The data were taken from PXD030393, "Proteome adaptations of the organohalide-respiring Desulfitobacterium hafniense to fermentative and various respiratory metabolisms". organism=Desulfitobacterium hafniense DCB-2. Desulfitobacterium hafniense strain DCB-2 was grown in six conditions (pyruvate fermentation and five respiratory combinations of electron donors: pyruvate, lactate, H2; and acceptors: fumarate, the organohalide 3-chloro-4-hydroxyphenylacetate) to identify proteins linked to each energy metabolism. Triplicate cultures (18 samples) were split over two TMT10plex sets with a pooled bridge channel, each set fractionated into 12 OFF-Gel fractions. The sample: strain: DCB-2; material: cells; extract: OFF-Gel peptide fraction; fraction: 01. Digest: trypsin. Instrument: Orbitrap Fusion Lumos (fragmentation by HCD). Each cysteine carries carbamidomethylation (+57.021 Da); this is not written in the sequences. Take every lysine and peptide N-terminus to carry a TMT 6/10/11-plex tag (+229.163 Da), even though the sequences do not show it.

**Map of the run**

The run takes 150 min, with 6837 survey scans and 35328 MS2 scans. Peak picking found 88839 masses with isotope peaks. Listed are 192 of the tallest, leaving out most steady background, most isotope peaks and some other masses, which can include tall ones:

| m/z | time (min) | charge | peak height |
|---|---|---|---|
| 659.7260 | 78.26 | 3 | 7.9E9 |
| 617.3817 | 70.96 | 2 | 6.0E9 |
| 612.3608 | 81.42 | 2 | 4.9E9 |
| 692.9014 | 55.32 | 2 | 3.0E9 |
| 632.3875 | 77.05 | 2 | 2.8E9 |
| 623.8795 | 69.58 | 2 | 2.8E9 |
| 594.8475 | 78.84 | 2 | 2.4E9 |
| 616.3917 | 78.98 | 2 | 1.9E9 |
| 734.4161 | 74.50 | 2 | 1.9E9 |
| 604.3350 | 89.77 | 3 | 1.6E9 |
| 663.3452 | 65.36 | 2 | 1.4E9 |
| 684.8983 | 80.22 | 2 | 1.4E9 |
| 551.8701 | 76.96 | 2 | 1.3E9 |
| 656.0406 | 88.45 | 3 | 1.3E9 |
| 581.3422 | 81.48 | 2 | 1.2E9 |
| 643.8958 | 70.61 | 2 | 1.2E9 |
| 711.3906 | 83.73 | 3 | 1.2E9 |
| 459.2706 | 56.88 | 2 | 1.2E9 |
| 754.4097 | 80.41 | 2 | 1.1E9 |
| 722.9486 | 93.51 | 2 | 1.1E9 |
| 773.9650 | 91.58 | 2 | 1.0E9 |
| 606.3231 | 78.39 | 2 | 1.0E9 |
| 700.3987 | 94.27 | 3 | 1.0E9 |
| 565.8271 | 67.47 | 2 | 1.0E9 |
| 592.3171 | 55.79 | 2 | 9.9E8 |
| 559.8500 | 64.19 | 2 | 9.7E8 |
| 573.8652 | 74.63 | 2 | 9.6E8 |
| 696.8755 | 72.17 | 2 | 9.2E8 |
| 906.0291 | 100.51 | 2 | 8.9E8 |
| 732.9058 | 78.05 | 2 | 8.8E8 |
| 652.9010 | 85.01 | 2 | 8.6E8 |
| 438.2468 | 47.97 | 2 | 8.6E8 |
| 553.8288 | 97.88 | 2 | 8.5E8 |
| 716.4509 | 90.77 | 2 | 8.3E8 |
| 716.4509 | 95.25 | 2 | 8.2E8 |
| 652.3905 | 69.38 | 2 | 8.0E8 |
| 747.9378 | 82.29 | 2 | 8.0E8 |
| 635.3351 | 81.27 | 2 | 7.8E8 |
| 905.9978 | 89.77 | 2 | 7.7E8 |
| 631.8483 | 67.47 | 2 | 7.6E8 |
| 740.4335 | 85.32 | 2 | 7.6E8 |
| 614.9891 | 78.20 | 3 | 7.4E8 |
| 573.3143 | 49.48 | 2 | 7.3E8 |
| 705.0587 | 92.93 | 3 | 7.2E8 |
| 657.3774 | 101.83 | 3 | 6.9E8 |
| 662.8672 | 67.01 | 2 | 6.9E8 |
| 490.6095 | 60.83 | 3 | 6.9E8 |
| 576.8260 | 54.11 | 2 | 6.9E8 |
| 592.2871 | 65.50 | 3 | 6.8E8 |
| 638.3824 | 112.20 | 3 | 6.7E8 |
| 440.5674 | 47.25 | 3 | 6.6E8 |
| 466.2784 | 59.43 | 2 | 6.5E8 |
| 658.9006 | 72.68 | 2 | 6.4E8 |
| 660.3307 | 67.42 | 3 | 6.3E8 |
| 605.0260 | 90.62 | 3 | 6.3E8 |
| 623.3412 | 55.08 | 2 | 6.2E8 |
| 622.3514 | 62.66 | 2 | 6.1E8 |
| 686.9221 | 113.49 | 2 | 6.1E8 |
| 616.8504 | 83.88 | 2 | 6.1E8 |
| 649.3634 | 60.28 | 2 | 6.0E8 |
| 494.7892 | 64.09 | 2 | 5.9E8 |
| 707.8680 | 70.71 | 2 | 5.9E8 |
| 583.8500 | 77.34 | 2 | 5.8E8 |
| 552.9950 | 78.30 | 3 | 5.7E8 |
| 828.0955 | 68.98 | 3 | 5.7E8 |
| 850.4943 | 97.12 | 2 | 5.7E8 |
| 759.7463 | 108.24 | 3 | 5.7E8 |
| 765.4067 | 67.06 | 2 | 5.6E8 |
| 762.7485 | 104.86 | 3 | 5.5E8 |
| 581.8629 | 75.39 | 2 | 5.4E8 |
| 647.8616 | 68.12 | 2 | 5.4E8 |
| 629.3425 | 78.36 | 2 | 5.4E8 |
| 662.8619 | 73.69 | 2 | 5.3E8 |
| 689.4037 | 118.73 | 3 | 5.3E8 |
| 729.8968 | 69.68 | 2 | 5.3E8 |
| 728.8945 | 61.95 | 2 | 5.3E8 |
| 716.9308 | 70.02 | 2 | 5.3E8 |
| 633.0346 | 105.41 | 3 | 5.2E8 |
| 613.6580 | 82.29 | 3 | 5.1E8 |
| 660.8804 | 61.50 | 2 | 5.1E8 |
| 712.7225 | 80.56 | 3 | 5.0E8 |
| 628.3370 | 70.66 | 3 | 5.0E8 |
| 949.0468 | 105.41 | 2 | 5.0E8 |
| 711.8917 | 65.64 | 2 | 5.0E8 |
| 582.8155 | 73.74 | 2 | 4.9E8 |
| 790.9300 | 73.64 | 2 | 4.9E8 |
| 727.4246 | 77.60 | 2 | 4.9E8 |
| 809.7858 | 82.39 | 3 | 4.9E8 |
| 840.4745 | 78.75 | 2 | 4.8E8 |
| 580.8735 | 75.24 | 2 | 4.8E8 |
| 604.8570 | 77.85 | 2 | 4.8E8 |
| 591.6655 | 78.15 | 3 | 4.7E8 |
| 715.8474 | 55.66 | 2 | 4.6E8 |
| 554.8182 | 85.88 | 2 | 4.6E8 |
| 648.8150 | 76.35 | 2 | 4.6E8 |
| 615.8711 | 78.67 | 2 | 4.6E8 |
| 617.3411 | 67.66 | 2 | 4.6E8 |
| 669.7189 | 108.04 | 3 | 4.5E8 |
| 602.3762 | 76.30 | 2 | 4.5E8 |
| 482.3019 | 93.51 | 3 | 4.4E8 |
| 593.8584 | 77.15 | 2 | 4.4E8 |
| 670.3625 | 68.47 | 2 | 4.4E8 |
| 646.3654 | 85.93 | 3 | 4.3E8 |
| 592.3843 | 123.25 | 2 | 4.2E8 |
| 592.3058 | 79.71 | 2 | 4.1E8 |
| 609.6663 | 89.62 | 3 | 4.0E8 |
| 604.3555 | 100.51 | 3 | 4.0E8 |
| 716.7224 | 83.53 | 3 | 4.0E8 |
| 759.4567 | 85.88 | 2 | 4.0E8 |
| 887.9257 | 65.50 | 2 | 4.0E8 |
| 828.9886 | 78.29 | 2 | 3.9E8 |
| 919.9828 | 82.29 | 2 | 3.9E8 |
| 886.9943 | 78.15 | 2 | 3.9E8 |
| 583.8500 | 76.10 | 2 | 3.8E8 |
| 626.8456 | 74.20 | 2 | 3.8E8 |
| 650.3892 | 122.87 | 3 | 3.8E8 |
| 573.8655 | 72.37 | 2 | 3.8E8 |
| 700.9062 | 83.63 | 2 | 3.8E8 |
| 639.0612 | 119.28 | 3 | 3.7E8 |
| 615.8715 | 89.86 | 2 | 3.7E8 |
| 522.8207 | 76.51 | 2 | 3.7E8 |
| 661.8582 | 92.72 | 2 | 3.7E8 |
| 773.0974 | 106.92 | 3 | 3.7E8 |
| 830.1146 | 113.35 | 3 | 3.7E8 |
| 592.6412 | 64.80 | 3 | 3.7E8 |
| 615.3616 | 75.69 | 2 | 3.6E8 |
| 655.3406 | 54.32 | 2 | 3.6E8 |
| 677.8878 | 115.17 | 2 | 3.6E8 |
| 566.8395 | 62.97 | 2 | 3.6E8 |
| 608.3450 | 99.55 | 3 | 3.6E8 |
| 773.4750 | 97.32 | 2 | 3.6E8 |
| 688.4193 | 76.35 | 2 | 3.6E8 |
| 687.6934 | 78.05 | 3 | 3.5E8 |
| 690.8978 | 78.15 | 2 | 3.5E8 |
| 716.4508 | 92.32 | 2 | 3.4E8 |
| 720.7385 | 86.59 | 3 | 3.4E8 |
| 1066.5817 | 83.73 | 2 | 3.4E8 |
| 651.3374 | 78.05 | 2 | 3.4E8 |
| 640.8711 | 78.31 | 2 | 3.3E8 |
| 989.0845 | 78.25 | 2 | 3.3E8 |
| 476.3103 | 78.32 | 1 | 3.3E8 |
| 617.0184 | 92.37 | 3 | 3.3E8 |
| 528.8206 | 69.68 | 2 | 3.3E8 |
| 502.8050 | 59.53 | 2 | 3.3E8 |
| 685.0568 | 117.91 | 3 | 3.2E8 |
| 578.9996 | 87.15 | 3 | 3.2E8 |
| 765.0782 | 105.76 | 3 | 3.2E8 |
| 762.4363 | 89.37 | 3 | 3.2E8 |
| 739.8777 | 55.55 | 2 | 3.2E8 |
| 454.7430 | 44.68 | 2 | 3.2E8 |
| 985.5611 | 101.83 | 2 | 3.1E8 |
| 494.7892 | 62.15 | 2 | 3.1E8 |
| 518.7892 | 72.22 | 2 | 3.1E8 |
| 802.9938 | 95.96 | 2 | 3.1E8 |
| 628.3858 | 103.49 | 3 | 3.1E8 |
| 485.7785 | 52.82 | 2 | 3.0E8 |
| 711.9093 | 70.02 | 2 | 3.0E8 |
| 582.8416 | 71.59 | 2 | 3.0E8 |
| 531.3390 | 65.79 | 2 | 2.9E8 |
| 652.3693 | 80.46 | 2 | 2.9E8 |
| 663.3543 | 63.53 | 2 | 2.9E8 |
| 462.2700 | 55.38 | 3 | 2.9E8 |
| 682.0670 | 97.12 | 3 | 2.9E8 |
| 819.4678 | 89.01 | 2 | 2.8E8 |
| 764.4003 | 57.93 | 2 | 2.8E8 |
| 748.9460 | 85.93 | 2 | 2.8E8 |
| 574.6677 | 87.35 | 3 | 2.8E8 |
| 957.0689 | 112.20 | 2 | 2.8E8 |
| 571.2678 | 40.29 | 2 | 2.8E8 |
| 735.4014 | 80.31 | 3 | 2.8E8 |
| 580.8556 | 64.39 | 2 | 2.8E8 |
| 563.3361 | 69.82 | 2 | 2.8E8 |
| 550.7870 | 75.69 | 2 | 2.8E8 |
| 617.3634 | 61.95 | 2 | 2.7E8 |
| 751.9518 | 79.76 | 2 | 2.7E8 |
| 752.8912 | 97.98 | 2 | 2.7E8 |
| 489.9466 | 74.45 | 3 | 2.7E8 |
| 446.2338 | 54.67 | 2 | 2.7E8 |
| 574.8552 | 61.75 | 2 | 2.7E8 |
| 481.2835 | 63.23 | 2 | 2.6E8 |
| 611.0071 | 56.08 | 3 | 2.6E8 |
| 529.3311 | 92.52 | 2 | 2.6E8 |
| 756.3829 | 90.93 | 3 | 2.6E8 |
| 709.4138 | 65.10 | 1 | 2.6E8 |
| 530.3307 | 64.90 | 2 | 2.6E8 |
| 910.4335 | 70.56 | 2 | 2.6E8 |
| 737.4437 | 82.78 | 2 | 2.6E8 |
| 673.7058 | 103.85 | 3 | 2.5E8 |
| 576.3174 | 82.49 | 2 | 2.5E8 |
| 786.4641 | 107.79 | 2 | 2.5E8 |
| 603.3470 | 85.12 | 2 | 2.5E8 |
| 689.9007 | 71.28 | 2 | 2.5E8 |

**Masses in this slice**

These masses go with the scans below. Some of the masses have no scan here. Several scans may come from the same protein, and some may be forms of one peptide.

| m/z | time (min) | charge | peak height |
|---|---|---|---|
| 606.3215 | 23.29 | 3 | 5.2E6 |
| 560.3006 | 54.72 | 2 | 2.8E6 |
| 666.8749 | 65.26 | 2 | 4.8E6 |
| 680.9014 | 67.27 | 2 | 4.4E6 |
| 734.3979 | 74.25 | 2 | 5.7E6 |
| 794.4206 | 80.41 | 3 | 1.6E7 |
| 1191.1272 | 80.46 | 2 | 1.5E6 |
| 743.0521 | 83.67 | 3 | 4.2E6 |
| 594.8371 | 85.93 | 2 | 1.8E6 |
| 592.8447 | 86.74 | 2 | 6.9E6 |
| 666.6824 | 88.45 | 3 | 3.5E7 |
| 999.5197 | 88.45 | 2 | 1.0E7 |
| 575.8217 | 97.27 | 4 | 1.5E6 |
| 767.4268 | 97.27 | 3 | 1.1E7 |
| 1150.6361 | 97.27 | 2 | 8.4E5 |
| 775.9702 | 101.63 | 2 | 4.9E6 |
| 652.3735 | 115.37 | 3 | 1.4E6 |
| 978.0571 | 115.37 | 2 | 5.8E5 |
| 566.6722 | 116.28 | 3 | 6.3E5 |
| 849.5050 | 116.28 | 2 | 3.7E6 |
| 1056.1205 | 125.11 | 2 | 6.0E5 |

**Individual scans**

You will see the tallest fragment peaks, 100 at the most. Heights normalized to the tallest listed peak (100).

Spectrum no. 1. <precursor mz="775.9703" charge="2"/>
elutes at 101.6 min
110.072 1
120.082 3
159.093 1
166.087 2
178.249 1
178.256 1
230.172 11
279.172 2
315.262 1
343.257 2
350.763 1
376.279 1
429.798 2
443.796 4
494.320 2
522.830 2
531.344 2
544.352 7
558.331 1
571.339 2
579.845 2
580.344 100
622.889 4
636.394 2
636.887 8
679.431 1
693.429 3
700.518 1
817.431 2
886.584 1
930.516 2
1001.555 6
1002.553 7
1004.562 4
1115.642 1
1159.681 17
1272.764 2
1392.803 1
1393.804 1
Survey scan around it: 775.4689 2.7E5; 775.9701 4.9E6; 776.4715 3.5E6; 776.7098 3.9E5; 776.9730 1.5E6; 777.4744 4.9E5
Candidates, best first:
1) LKGETGDILF 99%
Source protein: Aspartate--tRNA(Asp/Asn) ligase (aspS, B8FQR6)
Peak annotations: F immonium (120.08), y1 (166.09), whole tag (230.17), y2 (279.17), a1 (315.26), b1 (343.26), b5++ (494.32), b6++ (522.83), b7-H2O++ (571.34), b7++ (580.34), b8++ (636.89), b9++ (693.43), b2 (700.52), b4 (886.58), b7 (1159.68), b8 (1272.76)

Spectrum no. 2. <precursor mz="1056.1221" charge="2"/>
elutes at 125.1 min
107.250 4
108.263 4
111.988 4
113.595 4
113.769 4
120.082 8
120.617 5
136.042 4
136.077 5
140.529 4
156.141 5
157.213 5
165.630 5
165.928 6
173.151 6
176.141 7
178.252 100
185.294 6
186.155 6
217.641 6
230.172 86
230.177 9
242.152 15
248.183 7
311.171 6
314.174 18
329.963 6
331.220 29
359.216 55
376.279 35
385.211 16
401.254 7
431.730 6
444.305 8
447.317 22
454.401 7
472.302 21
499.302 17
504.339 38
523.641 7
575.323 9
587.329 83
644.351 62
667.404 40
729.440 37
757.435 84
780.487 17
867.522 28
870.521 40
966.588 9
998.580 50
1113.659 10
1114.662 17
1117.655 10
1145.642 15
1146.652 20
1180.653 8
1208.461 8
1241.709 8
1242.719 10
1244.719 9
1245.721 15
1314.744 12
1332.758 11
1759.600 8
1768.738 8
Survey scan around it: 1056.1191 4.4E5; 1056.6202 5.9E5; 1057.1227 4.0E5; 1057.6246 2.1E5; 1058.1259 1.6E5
Candidates, best first:
1) ELDGLIQFVSIYGAK 99%
Source protein: Aspartate--tRNA(Asp/Asn) ligase (aspS, B8FQR6)
Peak annotations: F immonium (120.08), Y immonium (136.08), whole tag (230.17), internal IQ (242.15), a1 (331.22), b1 (359.22), y1 (376.28), a2 (444.31), y2 (447.32), b2 (472.30), y3 (504.34), b3 (587.33), b4 (644.35), y4 (667.40), a5 (729.44), b5 (757.44), y5 (780.49), y6 (867.52), b6 (870.52), y7 (966.59), b7 (998.58), y8 (1113.66), a8 (1117.66), b8 (1145.64), b8 isotope (1146.65), y9 (1241.71), y9 isotope (1242.72), b9 (1244.72)

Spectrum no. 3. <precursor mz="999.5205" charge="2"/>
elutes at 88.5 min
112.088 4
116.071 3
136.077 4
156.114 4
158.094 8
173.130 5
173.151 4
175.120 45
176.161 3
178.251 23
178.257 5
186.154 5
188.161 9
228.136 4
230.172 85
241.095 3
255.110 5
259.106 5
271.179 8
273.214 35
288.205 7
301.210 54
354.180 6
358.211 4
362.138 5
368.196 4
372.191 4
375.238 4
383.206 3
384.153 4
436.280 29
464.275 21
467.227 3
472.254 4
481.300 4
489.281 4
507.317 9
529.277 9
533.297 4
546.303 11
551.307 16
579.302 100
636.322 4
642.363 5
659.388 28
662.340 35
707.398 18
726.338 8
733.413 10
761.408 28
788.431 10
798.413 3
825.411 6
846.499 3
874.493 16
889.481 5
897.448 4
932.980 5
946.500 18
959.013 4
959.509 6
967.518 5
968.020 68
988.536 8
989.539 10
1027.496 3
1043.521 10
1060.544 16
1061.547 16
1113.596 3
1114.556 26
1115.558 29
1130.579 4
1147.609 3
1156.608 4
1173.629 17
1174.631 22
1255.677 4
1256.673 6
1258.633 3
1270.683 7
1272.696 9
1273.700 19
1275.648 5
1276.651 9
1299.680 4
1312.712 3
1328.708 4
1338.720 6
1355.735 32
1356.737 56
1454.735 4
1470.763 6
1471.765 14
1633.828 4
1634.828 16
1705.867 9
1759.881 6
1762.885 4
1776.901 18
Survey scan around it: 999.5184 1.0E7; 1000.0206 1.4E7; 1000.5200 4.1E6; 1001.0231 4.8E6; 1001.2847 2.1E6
Candidates, best first:
1) AYDM(+15.99)VLNGTELGGGSIR 99%
Source protein: Aspartate--tRNA(Asp/Asn) ligase (aspS, B8FQR6)
Peak annotations: R-NH3 immonium (112.09), Y immonium (136.08), y1-NH3 (158.09), y1 (175.12), internal LGG (228.14), whole tag (230.17), internal GGGS (259.11), y2-NH3 (271.18), a1 (273.21), y2 (288.21), b1 (301.21), y3-NH3 (358.21), internal DM(+15.99)V (362.14), y3 (375.24), a2 (436.28), b2 (464.28), y5-NH3 (472.25), y5 (489.28), y6-NH3 (529.28), y6 (546.30), a3 (551.31), b3 (579.30), y7-NH3 (642.36), y7 (659.39), b4-CH4SO (662.34), b4 (726.34), b5-CH4SO (761.41), y8 (788.43), b5 (825.41), b6-CH4SO (874.49), y9 (889.48), y10 (946.50), parent-CH4SO++ (967.52), b7-CH4SO (988.54), b7-CH4SO isotope (989.54), y11-NH3 (1043.52), y11 (1060.54), y11 isotope (1061.55), y12-NH3 (1156.61), y12 (1173.63), y12 isotope (1174.63), y13-NH3 (1255.68), y13 (1272.70), b10-CH4SO (1275.65), y14-CH4SO (1355.74), y15-CH4SO (1470.76), y16-CH4SO (1633.83)

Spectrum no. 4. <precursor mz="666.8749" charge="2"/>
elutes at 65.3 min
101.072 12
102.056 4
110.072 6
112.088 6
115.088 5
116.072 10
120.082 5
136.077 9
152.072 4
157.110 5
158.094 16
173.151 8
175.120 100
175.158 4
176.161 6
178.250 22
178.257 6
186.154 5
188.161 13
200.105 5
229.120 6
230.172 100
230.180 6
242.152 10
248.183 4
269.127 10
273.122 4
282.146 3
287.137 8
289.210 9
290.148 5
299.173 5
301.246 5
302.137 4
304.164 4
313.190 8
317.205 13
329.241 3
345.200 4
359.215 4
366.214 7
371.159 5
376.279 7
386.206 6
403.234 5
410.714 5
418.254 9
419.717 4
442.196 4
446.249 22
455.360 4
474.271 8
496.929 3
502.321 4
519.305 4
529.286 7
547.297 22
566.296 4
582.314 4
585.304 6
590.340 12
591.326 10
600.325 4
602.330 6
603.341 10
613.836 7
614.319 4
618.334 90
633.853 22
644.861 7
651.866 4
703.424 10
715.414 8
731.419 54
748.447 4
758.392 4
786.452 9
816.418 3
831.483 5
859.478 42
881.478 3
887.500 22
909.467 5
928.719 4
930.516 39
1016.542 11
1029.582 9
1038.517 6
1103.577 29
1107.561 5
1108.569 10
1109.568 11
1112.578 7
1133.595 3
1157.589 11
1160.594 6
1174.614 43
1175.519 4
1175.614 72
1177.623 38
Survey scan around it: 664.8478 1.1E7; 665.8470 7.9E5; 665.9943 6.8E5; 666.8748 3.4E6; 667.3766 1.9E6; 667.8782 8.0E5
Candidates, best first:
1) SETAIQAVER 99%
Source protein: Large ribosomal subunit protein bL25 (rplY, B8FW28)
Peak annotations: Q immonium (101.07), E immonium (102.06), R-NH3 immonium (112.09), y1-H2O (157.11), y1-NH3 (158.09), y1 (175.12), internal QA (200.11), internal VE (229.12), whole tag (230.17), internal IQ (242.15), y2-NH3 (287.14), a1 (289.21), internal QAV (299.17), internal ETA (302.14), y2 (304.16), internal AIQ (313.19), b1 (317.21), y3-NH3 (386.21), y3 (403.23), a2 (418.25), b2 (446.25), y4 (474.27), a3 (519.31), b3-H2O (529.29), b3 (547.30), y5-NH3 (585.30), a4 (590.34), b4-H2O (600.33), y5 (602.33), b4 (618.33), a5 (703.42), y6 (715.41), b5 (731.42), y7 (786.45), a6 (831.48), b6 (859.48), y8 (887.50), b7 (930.52), y9 (1016.54), b8 (1029.58)

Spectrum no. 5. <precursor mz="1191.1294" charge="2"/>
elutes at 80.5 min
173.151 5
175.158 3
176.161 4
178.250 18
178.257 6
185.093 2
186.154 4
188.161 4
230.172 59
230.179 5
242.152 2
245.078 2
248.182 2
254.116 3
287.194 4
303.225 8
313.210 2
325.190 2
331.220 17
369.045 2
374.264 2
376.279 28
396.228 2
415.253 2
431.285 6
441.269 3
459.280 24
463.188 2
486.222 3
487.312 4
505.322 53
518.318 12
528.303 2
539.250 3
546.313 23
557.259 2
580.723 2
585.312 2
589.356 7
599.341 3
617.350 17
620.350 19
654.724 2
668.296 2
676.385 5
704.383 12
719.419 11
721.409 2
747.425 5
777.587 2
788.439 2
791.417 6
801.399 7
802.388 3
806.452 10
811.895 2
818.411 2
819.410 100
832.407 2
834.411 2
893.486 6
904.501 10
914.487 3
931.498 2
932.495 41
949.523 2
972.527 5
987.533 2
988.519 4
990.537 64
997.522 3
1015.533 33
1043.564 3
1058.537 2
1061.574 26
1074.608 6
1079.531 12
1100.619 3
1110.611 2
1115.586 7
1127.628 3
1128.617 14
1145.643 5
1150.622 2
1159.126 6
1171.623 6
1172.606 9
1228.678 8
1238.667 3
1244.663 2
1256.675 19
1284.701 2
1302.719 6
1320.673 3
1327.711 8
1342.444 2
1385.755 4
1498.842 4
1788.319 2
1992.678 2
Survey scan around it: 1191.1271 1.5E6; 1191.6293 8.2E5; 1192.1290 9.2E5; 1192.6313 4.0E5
Candidates, best first:
1) TQSASDLM(+15.99)IQAPSSVDEK 99%
Source protein: Aspartate--tRNA(Asp/Asn) ligase (aspS, B8FQR6)
Peak annotations: internal PS (185.09), whole tag (230.17), internal IQ (242.15), internal DE (245.08), a1 (303.23), b1 (331.22), y1 (376.28), a2 (431.29), b2-H2O (441.27), b2 (459.28), internal SDLM(+15.99) (463.19), internal PSSVD (486.22), y2-H2O (487.31), y2 (505.32), a3 (518.32), b3-H2O (528.30), b3 (546.31), a4 (589.36), b4-H2O (599.34), b4 (617.35), y3 (620.35), a5 (676.39), b5 (704.38), y4 (719.42), y5-H2O (788.44), a6 (791.42), b6-H2O (801.40), b6-NH3 (802.39), y5 (806.45), b6 (819.41), y6 (893.49), a7 (904.50), b7-H2O (914.49), b7 (932.50), y7-H2O (972.53), y7 (990.54), b8-CH4SO (1015.53), y8-H2O (1043.56), y8 (1061.57), b8 (1079.53), b9-CH4SO (1128.62), parent-CH4SO++ (1159.13), y9-H2O (1171.62), y9-NH3 (1172.61), b10-CH4SO (1256.68), y10-H2O (1284.70), y10 (1302.72), b10 (1320.67), b11-CH4SO (1327.71), y11-CH4SO (1385.76), y12-CH4SO (1498.84)

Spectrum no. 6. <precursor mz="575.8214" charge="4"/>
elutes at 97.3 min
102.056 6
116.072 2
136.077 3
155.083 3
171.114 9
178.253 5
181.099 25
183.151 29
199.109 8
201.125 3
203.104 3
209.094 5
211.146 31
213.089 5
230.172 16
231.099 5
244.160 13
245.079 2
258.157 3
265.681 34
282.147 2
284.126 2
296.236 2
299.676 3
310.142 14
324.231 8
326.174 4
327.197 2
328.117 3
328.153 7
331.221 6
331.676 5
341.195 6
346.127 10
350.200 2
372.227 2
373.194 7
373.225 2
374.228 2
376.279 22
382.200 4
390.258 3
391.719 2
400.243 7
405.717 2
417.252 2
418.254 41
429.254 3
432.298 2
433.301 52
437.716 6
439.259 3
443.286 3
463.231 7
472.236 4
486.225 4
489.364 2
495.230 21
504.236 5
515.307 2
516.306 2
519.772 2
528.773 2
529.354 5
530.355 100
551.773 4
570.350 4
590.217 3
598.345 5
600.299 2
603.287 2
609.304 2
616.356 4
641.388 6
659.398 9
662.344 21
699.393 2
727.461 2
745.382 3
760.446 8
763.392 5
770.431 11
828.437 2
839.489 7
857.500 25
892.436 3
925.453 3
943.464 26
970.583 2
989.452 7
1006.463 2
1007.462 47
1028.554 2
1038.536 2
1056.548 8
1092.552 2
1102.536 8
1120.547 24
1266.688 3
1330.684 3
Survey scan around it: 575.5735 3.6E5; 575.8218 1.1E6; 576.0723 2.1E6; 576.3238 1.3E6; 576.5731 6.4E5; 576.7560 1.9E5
Candidates, best first:
1) TSPM(+15.99)TEDLPLLPTEPGK 98%
Source protein: Aspartate--tRNA(Asp/Asn) ligase (aspS, B8FQR6)
Peak annotations: E immonium (102.06), internal PG (155.08), internal PT-CO (171.11), internal PT-H2O (181.10), internal LP-CO (183.15), internal PT (199.11), internal TE-CO (203.10), internal LP (211.15), internal TE-H2O (213.09), whole tag (230.17), internal TE (231.10), internal ED (245.08), y3++ (265.68), internal EPG (284.13), internal PTE-H2O (310.14), internal LPL (324.23), internal DLP (326.17), internal TED-H2O (328.12), internal PTE (328.15), b1 (331.22), internal TED (346.13), y1 (376.28), a2 (390.26), b2-H2O (400.24), b2 (418.25), y6++ (429.25), y2 (433.30), internal DLPL (439.26), b3 (515.31), y3 (530.36), internal PM(+15.99)TED (590.22), b4-CH4SO (598.35), y4-H2O (641.39), y4 (659.40), b4 (662.34), b5-CH4SO (699.39), b5-H2O (745.38), y5 (760.45), b5 (763.39), b6-CH4SO (828.44), y6-H2O (839.49), y6 (857.50), b6 (892.44), b7-CH4SO (943.46), y7 (970.58), b7-H2O (989.45), b7 (1007.46), b8-CH4SO (1056.55), a8 (1092.55), b8-H2O (1102.54), b8 (1120.55), b10-CH4SO (1266.69), b10 (1330.68)

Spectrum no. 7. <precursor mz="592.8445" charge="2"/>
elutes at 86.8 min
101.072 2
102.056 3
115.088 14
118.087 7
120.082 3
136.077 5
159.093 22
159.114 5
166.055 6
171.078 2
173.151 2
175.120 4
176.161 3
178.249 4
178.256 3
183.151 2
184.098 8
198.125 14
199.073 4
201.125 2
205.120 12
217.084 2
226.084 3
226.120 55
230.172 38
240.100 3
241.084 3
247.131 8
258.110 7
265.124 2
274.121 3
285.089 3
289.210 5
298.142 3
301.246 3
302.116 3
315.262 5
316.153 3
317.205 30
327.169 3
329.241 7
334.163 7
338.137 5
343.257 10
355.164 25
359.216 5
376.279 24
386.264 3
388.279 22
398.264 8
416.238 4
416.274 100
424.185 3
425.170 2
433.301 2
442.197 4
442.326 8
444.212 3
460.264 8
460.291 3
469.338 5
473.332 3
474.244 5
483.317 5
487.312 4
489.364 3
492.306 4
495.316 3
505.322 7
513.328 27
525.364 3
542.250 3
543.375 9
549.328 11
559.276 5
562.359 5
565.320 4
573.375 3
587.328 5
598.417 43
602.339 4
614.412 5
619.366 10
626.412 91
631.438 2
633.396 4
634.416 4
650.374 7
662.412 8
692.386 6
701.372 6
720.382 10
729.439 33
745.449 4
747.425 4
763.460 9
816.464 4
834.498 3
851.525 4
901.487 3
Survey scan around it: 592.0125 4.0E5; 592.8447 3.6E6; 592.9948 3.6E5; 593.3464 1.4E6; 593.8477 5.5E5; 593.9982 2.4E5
Candidates, best first:
1) SVPIPQESV 99%
Source protein: Multidrug export protein MepA (Dhaf_1652, B8FPH3)
Peak annotations: Q immonium (101.07), E immonium (102.06), y1 (118.09), y2 (205.12), whole tag (230.17), a1 (289.21), y3-H2O (316.15), b1 (317.21), y3 (334.16), internal PQE (355.16), a2 (388.28), b2-H2O (398.26), b2 (416.27), internal PQES (442.20), y4-H2O (444.21), b3-H2O (495.32), b3 (513.33), y5-NH3 (542.25), y5 (559.28), a4 (598.42), b4 (626.41), b6-NH3 (834.50), b6 (851.53)

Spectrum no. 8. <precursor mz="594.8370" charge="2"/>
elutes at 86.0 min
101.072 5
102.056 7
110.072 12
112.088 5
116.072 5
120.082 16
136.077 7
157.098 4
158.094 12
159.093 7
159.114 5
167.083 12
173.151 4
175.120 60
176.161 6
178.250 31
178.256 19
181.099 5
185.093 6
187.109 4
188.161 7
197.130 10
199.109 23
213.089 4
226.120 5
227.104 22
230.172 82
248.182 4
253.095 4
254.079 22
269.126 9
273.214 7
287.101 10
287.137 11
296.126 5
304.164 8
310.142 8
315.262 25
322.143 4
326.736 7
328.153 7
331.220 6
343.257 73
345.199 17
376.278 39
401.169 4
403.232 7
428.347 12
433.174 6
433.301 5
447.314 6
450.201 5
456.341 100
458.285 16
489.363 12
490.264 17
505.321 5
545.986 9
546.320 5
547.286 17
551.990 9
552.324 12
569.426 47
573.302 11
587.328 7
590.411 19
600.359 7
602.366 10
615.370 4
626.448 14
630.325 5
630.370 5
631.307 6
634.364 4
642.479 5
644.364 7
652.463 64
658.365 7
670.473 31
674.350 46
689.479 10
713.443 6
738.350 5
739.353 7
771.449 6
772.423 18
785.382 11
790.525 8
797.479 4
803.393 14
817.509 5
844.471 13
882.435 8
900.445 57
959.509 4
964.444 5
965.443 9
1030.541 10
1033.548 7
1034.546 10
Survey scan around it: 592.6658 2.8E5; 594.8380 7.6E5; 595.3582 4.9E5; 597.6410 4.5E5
Candidates, best first:
1) DLWQIER 90%
Source protein: Transposase IS1634 family protein (Dhaf_1448, B8FNX6)
Peak annotations: Q immonium (101.07), E immonium (102.06), R-NH3 immonium (112.09), y1-NH3 (158.09), W immonium (159.09), y1 (175.12), whole tag (230.17), y2-NH3 (287.14), y2 (304.16), b1 (345.20), b2 (458.29), b3 (644.36), b4 (772.42), y6 (844.47)

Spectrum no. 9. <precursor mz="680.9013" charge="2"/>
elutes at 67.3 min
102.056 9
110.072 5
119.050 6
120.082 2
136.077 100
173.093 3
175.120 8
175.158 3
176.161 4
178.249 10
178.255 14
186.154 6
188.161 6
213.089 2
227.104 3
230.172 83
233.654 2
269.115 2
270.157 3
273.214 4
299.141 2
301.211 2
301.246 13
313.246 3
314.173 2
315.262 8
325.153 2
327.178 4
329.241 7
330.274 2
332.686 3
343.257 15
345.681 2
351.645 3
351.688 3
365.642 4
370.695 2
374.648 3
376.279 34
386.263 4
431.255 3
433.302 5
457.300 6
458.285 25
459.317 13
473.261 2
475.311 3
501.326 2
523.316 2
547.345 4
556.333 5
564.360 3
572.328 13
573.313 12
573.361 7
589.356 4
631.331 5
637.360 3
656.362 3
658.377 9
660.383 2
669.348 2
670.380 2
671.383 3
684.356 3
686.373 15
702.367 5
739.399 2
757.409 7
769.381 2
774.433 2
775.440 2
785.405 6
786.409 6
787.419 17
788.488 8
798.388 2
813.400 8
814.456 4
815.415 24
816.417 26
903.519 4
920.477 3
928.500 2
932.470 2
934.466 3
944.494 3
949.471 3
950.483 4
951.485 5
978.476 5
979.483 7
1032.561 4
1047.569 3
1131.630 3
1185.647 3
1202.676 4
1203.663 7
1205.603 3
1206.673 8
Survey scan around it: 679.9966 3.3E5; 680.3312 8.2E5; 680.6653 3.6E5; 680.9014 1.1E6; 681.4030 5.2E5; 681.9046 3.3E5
Candidates, best first:
1) VEDLQNGK 99%
Source protein: Transposase IS1634 family protein (Dhaf_1448, B8FNX6)
Peak annotations: E immonium (102.06), whole tag (230.17), a1 (301.25), b1 (329.24), y1 (376.28), y2 (433.30), b2 (458.29), y3 (547.35), b3 (573.31), y4-NH3 (658.38), y5 (788.49), b5 (814.46), y6 (903.52), b6 (928.50), y7 (1032.56)

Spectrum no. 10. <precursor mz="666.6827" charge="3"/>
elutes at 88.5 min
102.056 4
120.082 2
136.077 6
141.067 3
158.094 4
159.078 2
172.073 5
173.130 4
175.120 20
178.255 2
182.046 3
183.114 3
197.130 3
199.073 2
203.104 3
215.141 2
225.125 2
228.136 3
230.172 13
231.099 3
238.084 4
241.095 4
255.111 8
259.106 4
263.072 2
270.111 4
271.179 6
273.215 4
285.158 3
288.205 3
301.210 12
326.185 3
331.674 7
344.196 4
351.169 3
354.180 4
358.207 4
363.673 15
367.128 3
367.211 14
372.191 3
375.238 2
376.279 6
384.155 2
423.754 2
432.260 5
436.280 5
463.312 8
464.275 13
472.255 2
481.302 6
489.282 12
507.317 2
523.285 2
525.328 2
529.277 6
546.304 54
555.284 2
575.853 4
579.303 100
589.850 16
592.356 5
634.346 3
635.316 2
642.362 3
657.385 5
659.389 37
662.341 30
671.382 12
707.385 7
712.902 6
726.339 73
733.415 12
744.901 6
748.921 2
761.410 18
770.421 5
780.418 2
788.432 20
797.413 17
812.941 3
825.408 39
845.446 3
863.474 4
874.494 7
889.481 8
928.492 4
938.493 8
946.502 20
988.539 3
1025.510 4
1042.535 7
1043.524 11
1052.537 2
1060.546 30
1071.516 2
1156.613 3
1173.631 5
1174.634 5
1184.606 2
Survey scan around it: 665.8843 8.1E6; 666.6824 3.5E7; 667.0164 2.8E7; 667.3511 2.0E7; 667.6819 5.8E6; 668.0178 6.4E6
Same neutral mass as scan 3, in a different charge state and at about the same time. The peaks in common include that scan's y5, y6, y7, y8, y9, y10, y11 and y12.
Candidates, best first:
1) AYDM(+15.99)VLNGTELGGGSIR 99%
Source protein: Aspartate--tRNA(Asp/Asn) ligase (aspS, B8FQR6)
Peak annotations: E immonium (102.06), Y immonium (136.08), internal GT-H2O (141.07), y1-NH3 (158.09), internal GT (159.08), internal NG (172.07), y1 (175.12), internal TE-CO (203.10), internal LN (228.14), whole tag (230.17), internal TE (231.10), internal GGGS (259.11), internal DM(+15.99) (263.07), y2-NH3 (271.18), a1 (273.22), internal LNG (285.16), y2 (288.21), b1 (301.21), y3 (375.24), y4 (432.26), a2 (436.28), b2 (464.28), y5-NH3 (472.26), y5 (489.28), y6-NH3 (529.28), y6 (546.30), b3 (579.30), y7-NH3 (642.36), y7 (659.39), b4-CH4SO (662.34), b4 (726.34), b5-CH4SO (761.41), y8-H2O (770.42), y8 (788.43), a5 (797.41), b5 (825.41), b6-CH4SO (874.49), y9 (889.48), y10-H2O (928.49), b6 (938.49), y10 (946.50), b7-CH4SO (988.54), y11-H2O (1042.54), y11-NH3 (1043.52), b7 (1052.54), y11 (1060.55), y12-NH3 (1156.61), y12 (1173.63), y12 isotope (1174.63)

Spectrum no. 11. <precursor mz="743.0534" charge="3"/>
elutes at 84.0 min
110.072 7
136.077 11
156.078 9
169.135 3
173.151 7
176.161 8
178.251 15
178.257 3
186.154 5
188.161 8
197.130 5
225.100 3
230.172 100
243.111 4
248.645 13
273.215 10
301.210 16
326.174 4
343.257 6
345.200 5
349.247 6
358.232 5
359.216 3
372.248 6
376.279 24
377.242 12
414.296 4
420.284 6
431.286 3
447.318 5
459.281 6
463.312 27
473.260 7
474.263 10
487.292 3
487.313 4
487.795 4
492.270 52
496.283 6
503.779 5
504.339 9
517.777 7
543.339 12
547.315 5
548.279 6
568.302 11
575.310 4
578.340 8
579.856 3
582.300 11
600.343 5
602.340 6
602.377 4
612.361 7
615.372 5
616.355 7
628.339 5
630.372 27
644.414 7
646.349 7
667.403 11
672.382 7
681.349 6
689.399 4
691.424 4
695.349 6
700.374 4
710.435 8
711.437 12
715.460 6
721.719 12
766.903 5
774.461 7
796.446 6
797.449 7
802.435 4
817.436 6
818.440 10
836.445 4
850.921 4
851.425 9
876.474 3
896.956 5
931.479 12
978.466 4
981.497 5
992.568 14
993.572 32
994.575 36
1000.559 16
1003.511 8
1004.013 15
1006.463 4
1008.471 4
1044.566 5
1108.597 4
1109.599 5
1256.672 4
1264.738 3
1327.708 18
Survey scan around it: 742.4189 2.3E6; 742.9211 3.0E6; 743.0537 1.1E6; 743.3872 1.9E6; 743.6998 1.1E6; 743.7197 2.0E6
Candidates, best first: none found

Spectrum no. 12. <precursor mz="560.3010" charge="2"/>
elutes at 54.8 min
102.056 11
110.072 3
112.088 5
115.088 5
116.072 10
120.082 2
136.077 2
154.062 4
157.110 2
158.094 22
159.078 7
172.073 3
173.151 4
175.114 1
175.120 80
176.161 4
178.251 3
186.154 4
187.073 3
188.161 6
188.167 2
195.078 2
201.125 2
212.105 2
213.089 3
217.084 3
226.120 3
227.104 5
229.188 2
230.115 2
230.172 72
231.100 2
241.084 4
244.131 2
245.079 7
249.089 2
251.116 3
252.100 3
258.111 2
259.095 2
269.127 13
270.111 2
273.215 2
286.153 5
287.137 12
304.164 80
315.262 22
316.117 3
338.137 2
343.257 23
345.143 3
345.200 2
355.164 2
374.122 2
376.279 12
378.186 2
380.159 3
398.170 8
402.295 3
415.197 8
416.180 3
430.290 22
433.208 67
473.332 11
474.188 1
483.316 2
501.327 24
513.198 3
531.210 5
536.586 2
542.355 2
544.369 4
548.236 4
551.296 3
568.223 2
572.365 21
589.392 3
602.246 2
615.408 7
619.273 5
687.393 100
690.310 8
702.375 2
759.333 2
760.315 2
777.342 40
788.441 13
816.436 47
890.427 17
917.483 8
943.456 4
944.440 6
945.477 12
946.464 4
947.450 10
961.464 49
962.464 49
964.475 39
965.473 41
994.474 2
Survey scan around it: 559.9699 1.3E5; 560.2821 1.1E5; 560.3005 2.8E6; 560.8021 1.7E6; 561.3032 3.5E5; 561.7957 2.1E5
Candidates, best first:
1) LSAADEER 99%
Source protein: Ribosomal RNA large subunit methyltransferase H (rlmH, B8G0H2)
Peak annotations: E immonium (102.06), R-NH3 immonium (112.09), y1-H2O (157.11), y1-NH3 (158.09), internal SA (159.08), y1 (175.12), internal AD (187.07), internal SAA-H2O (212.11), internal DE-CO (217.08), internal SAA (230.12), whole tag (230.17), internal EE-CO (231.10), internal EE-H2O (241.08), internal DE (245.08), internal AAD (258.11), internal EE (259.10), y2-H2O (286.15), y2-NH3 (287.14), y2 (304.16), a1 (315.26), internal ADE (316.12), b1 (343.26), internal SAAD (345.14), internal DEE (374.12), a2 (402.30), y3-H2O (415.20), y3-NH3 (416.18), b2 (430.29), y3 (433.21), a3 (473.33), b3-H2O (483.32), b3 (501.33), y4-NH3 (531.21), a4 (544.37), y4 (548.24), parent-H2O++ (551.30), b4 (572.37), y5-NH3 (602.25), y5 (619.27), b5 (687.39), y6 (690.31), y7-H2O (759.33), y7-NH3 (760.32), y7 (777.34), a6 (788.44), b6 (816.44), a7 (917.48), b7 (945.48)

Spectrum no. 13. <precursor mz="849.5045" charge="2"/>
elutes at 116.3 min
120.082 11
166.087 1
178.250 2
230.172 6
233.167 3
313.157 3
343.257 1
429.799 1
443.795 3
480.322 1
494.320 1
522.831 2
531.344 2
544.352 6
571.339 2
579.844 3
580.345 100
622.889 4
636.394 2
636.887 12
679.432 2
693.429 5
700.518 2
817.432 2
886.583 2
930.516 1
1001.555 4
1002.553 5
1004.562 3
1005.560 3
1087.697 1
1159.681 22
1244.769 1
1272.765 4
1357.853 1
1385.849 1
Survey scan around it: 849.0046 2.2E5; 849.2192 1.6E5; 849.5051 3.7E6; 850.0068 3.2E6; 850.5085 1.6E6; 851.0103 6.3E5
Compared with scan 1, this peptide measures about 147.07 Da heavier. The peaks in common include that scan's b5++, b6++, b7, b7++, b8, b8++, b9++ and y1.
Candidates, best first:
1) LKGETGDILFF 99%
Source protein: Aspartate--tRNA(Asp/Asn) ligase (aspS, B8FQR6)
Peak annotations: F immonium (120.08), y1 (166.09), whole tag (230.17), y2 (313.16), b1 (343.26), b5++ (494.32), b6++ (522.83), b7-H2O++ (571.34), b7++ (580.35), b8++ (636.89), b9++ (693.43), b2 (700.52), b4 (886.58), b7 (1159.68), a8 (1244.77), b8 (1272.77), a9 (1357.85), b9 (1385.85)

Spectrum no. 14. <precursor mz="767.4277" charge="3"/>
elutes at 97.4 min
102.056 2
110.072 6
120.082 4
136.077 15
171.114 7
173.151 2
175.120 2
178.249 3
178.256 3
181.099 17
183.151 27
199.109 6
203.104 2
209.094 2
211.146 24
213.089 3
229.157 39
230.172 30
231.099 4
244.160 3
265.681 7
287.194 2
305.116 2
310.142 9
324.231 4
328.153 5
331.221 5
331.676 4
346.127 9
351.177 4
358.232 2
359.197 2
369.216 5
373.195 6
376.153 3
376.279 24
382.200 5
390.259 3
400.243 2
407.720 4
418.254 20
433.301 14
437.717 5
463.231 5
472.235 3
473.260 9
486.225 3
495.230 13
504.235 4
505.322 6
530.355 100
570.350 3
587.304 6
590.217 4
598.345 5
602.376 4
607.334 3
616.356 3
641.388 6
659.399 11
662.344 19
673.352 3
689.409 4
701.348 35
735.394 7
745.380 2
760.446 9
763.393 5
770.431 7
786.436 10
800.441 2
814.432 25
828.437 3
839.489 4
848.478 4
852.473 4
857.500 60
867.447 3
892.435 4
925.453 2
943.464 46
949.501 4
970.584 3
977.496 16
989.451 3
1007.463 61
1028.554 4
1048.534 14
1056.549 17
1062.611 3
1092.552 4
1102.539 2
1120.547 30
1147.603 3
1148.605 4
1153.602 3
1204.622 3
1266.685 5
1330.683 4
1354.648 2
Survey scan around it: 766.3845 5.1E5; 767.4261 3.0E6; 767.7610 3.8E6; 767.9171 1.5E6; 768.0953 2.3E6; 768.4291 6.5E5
The same neutral mass as scan 6, in a different charge state and at about the same time. The peaks in common include scan 6's y1, y2, y3, y3++, y4, y5, y6 and y7.
Candidates, best first:
1) TSPM(+15.99)TEDLPLLPTEPGK 85%
2) TSP(+15.99)MTEDLPLLPTEPGK 15%
The doubt is over which residue is modified.
Source protein: Aspartate--tRNA(Asp/Asn) ligase (aspS, B8FQR6)
Peak annotations under the best match: E immonium (102.06), internal PT-CO (171.11), internal PT-H2O (181.10), internal LP-CO (183.15), internal PT (199.11), internal TE-CO (203.10), internal LP (211.15), internal TE-H2O (213.09), whole tag (230.17), internal TE (231.10), y3++ (265.68), internal PTE-H2O (310.14), internal LPL (324.23), internal PTE (328.15), b1 (331.22), internal TED (346.13), y1 (376.28), a2 (390.26), b2-H2O (400.24), b2 (418.25), y2 (433.30), y3 (530.36), internal PM(+15.99)TED (590.22), b4-CH4SO (598.35), y4-H2O (641.39), y4 (659.40), b4 (662.34), a5 (735.39), b5-H2O (745.38), y5 (760.45), b5 (763.39), b6-CH4SO (828.44), y6-H2O (839.49), y6 (857.50), b6 (892.44), b7-CH4SO (943.46), y7 (970.58), b7-H2O (989.45), b7 (1007.46), b8-CH4SO (1056.55), a8 (1092.55), b8-H2O (1102.54), b8 (1120.55), b9-CH4SO (1153.60), b10-CH4SO (1266.69), b10 (1330.68)

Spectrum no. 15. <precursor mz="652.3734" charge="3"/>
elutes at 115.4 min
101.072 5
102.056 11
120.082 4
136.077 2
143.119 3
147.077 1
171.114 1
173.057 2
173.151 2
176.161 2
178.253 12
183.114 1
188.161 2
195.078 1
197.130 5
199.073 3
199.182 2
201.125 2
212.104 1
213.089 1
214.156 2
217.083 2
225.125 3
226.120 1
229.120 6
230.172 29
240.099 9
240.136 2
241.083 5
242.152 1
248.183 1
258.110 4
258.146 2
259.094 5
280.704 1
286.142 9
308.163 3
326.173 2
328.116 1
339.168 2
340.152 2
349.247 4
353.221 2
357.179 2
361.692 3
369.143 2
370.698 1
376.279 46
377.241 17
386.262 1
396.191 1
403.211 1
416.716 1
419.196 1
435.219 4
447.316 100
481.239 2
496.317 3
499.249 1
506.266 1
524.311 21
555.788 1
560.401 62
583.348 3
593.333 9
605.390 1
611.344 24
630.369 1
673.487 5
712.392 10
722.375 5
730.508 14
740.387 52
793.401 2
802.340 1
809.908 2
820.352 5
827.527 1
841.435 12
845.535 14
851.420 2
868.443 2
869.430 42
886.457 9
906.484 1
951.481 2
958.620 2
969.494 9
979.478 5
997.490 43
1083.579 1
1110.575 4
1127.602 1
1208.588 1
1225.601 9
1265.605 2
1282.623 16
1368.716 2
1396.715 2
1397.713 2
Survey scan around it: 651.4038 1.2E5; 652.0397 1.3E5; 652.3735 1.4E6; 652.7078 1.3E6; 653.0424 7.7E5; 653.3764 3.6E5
Candidates, best first:
1) FFSEEQLN(+0.98)GLIAK 99%
Source protein: Aspartate--tRNA(Asp/Asn) ligase (aspS, B8FQR6)
Peak annotations: Q immonium (101.07), E immonium (102.06), F immonium (120.08), internal GL-CO (143.12), internal GL (171.11), internal N(+0.98)G (173.06), internal SE-H2O (199.07), internal LN(+0.98)-CO (201.13), internal QL-CO (214.16), internal SE (217.08), internal LN(+0.98) (229.12), whole tag (230.17), internal EQ-H2O (240.10), internal EE-H2O (241.08), internal QL (242.15), internal EQ (258.11), internal EE (259.09), y3++ (280.70), internal LN(+0.98)G (286.14), a1 (349.25), internal QLN(+0.98) (357.18), y1 (376.28), b1 (377.24), y2 (447.32), a2 (496.32), b2 (524.31), y3 (560.40), a3 (583.35), b3-H2O (593.33), b3 (611.34), y4 (673.49), a4 (712.39), b4-H2O (722.38), y5 (730.51), b4 (740.39), a5 (841.44), y6 (845.54), b5-H2O (851.42), b5 (869.43), y7 (958.62), a6 (969.49), b6-H2O (979.48), b6 (997.49), b7 (1110.58), b8 (1225.60), b9-NH3 (1265.61), b9 (1282.62)

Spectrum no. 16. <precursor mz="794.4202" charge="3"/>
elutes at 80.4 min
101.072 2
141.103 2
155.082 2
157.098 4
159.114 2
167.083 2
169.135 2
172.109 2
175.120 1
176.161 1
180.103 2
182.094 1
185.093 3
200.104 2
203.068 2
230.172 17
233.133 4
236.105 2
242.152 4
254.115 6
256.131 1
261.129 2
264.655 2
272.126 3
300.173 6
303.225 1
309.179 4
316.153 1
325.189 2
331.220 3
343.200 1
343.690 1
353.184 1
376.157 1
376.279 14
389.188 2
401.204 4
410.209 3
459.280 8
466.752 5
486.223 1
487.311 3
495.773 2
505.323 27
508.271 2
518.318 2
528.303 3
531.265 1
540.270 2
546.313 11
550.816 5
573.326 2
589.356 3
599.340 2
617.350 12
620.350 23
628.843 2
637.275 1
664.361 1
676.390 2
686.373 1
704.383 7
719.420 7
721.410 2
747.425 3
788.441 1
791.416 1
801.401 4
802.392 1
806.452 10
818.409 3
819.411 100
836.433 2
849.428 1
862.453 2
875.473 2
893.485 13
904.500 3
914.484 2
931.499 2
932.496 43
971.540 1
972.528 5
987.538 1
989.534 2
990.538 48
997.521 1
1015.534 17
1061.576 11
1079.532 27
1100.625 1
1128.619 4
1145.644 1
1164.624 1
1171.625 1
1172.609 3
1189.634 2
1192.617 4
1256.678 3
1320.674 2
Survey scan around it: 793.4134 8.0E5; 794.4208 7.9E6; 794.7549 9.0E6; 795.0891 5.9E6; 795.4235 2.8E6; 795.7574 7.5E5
The same neutral mass as scan 5, in a different charge state and at about the same time. Shared peaks include scan 5's y1, y2, y3, y4, y5, y6, y7 and y8.
Candidates, best first:
1) TQSASDLM(+15.99)IQAPSSVDEK 99%
Source protein: Aspartate--tRNA(Asp/Asn) ligase (aspS, B8FQR6)
Peak annotations: Q immonium (101.07), internal PS-CO (157.10), internal PS-H2O (167.08), internal QA-CO (172.11), internal PS (185.09), internal QA (200.10), internal SD (203.07), whole tag (230.17), internal LM(+15.99)-CO (233.13), internal IQ (242.15), internal PSS-H2O (254.12), internal APS (256.13), internal LM(+15.99) (261.13), internal PSS (272.13), a1 (303.23), internal SDL (316.15), b1 (331.22), internal DLM(+15.99) (376.16), y1 (376.28), internal M(+15.99)IQ (389.19), b2 (459.28), internal PSSVD (486.22), y2-H2O (487.31), y7++ (495.77), y2 (505.32), a3 (518.32), b3-H2O (528.30), b3 (546.31), a4 (589.36), b4-H2O (599.34), b4 (617.35), y3 (620.35), a5 (676.39), b5-H2O (686.37), b5 (704.38), y4 (719.42), y5-H2O (788.44), a6 (791.42), b6-H2O (801.40), b6-NH3 (802.39), y5 (806.45), b6 (819.41), y6-H2O (875.47), y6 (893.49), a7 (904.50), b7-H2O (914.48), b7 (932.50), y7-H2O (972.53), y7 (990.54), b8-CH4SO (1015.53), y8 (1061.58), b8 (1079.53), b9-CH4SO (1128.62), a9 (1164.62), y9-H2O (1171.63), y9-NH3 (1172.61), y9 (1189.63), b9 (1192.62), b10-CH4SO (1256.68), b10 (1320.67)

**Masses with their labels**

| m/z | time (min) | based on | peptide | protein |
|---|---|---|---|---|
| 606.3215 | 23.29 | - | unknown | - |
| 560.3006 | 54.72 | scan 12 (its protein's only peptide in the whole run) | LSAADEER | rlmH (rests on one peptide) |
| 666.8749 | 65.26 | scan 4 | SETAIQAVER | rplY |
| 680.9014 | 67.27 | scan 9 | VEDLQNGK | Transposase IS1634 family protein (B8FNX6) |
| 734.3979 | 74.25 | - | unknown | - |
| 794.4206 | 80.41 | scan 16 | TQSASDLM(+15.99)IQAPSSVDEK | aspS |
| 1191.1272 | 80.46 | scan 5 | TQSASDLM(+15.99)IQAPSSVDEK | aspS |
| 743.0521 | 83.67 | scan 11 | unknown | - |
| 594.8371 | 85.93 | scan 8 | DLWQIER | Transposase IS1634 family protein (B8FNX6) |
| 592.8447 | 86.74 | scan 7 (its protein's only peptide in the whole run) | SVPIPQESV | Multidrug export protein MepA (B8FPH3) (rests on one peptide) |
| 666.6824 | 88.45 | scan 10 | AYDM(+15.99)VLNGTELGGGSIR | aspS |
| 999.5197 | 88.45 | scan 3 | AYDM(+15.99)VLNGTELGGGSIR | aspS |
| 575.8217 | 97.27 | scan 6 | TSPM(+15.99)TEDLPLLPTEPGK | aspS |
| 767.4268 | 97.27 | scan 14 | TSPM(+15.99)TEDLPLLPTEPGK (site uncertain) | aspS |
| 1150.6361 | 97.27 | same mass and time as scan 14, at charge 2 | TSPM(+15.99)TEDLPLLPTEPGK (site uncertain) | aspS |
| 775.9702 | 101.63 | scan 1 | LKGETGDILF | aspS |
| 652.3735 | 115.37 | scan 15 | FFSEEQLN(+0.98)GLIAK | aspS |
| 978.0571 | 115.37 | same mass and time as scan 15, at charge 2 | FFSEEQLN(+0.98)GLIAK | aspS |
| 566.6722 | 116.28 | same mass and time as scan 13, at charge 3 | LKGETGDILFF | aspS |
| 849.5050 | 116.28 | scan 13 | LKGETGDILFF | aspS |
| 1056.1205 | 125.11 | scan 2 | ELDGLIQFVSIYGAK | aspS |

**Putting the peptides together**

- Scans 1, 2, 3, 5, 6, 10, 13, 14, 15 and 16: 7 peptides of Aspartate--tRNA(Asp/Asn) ligase (aspS, B8FQR6). These scans cover residues 338-352, 371-394, 453-469, 474-490 and 558-575 of its 592 residues.
- Scans 8 and 9: 2 peptides of Transposase IS1634 family protein (Dhaf_1448, B8FNX6). These scans cover residues 42-49 and 418-424 of its 532 residues.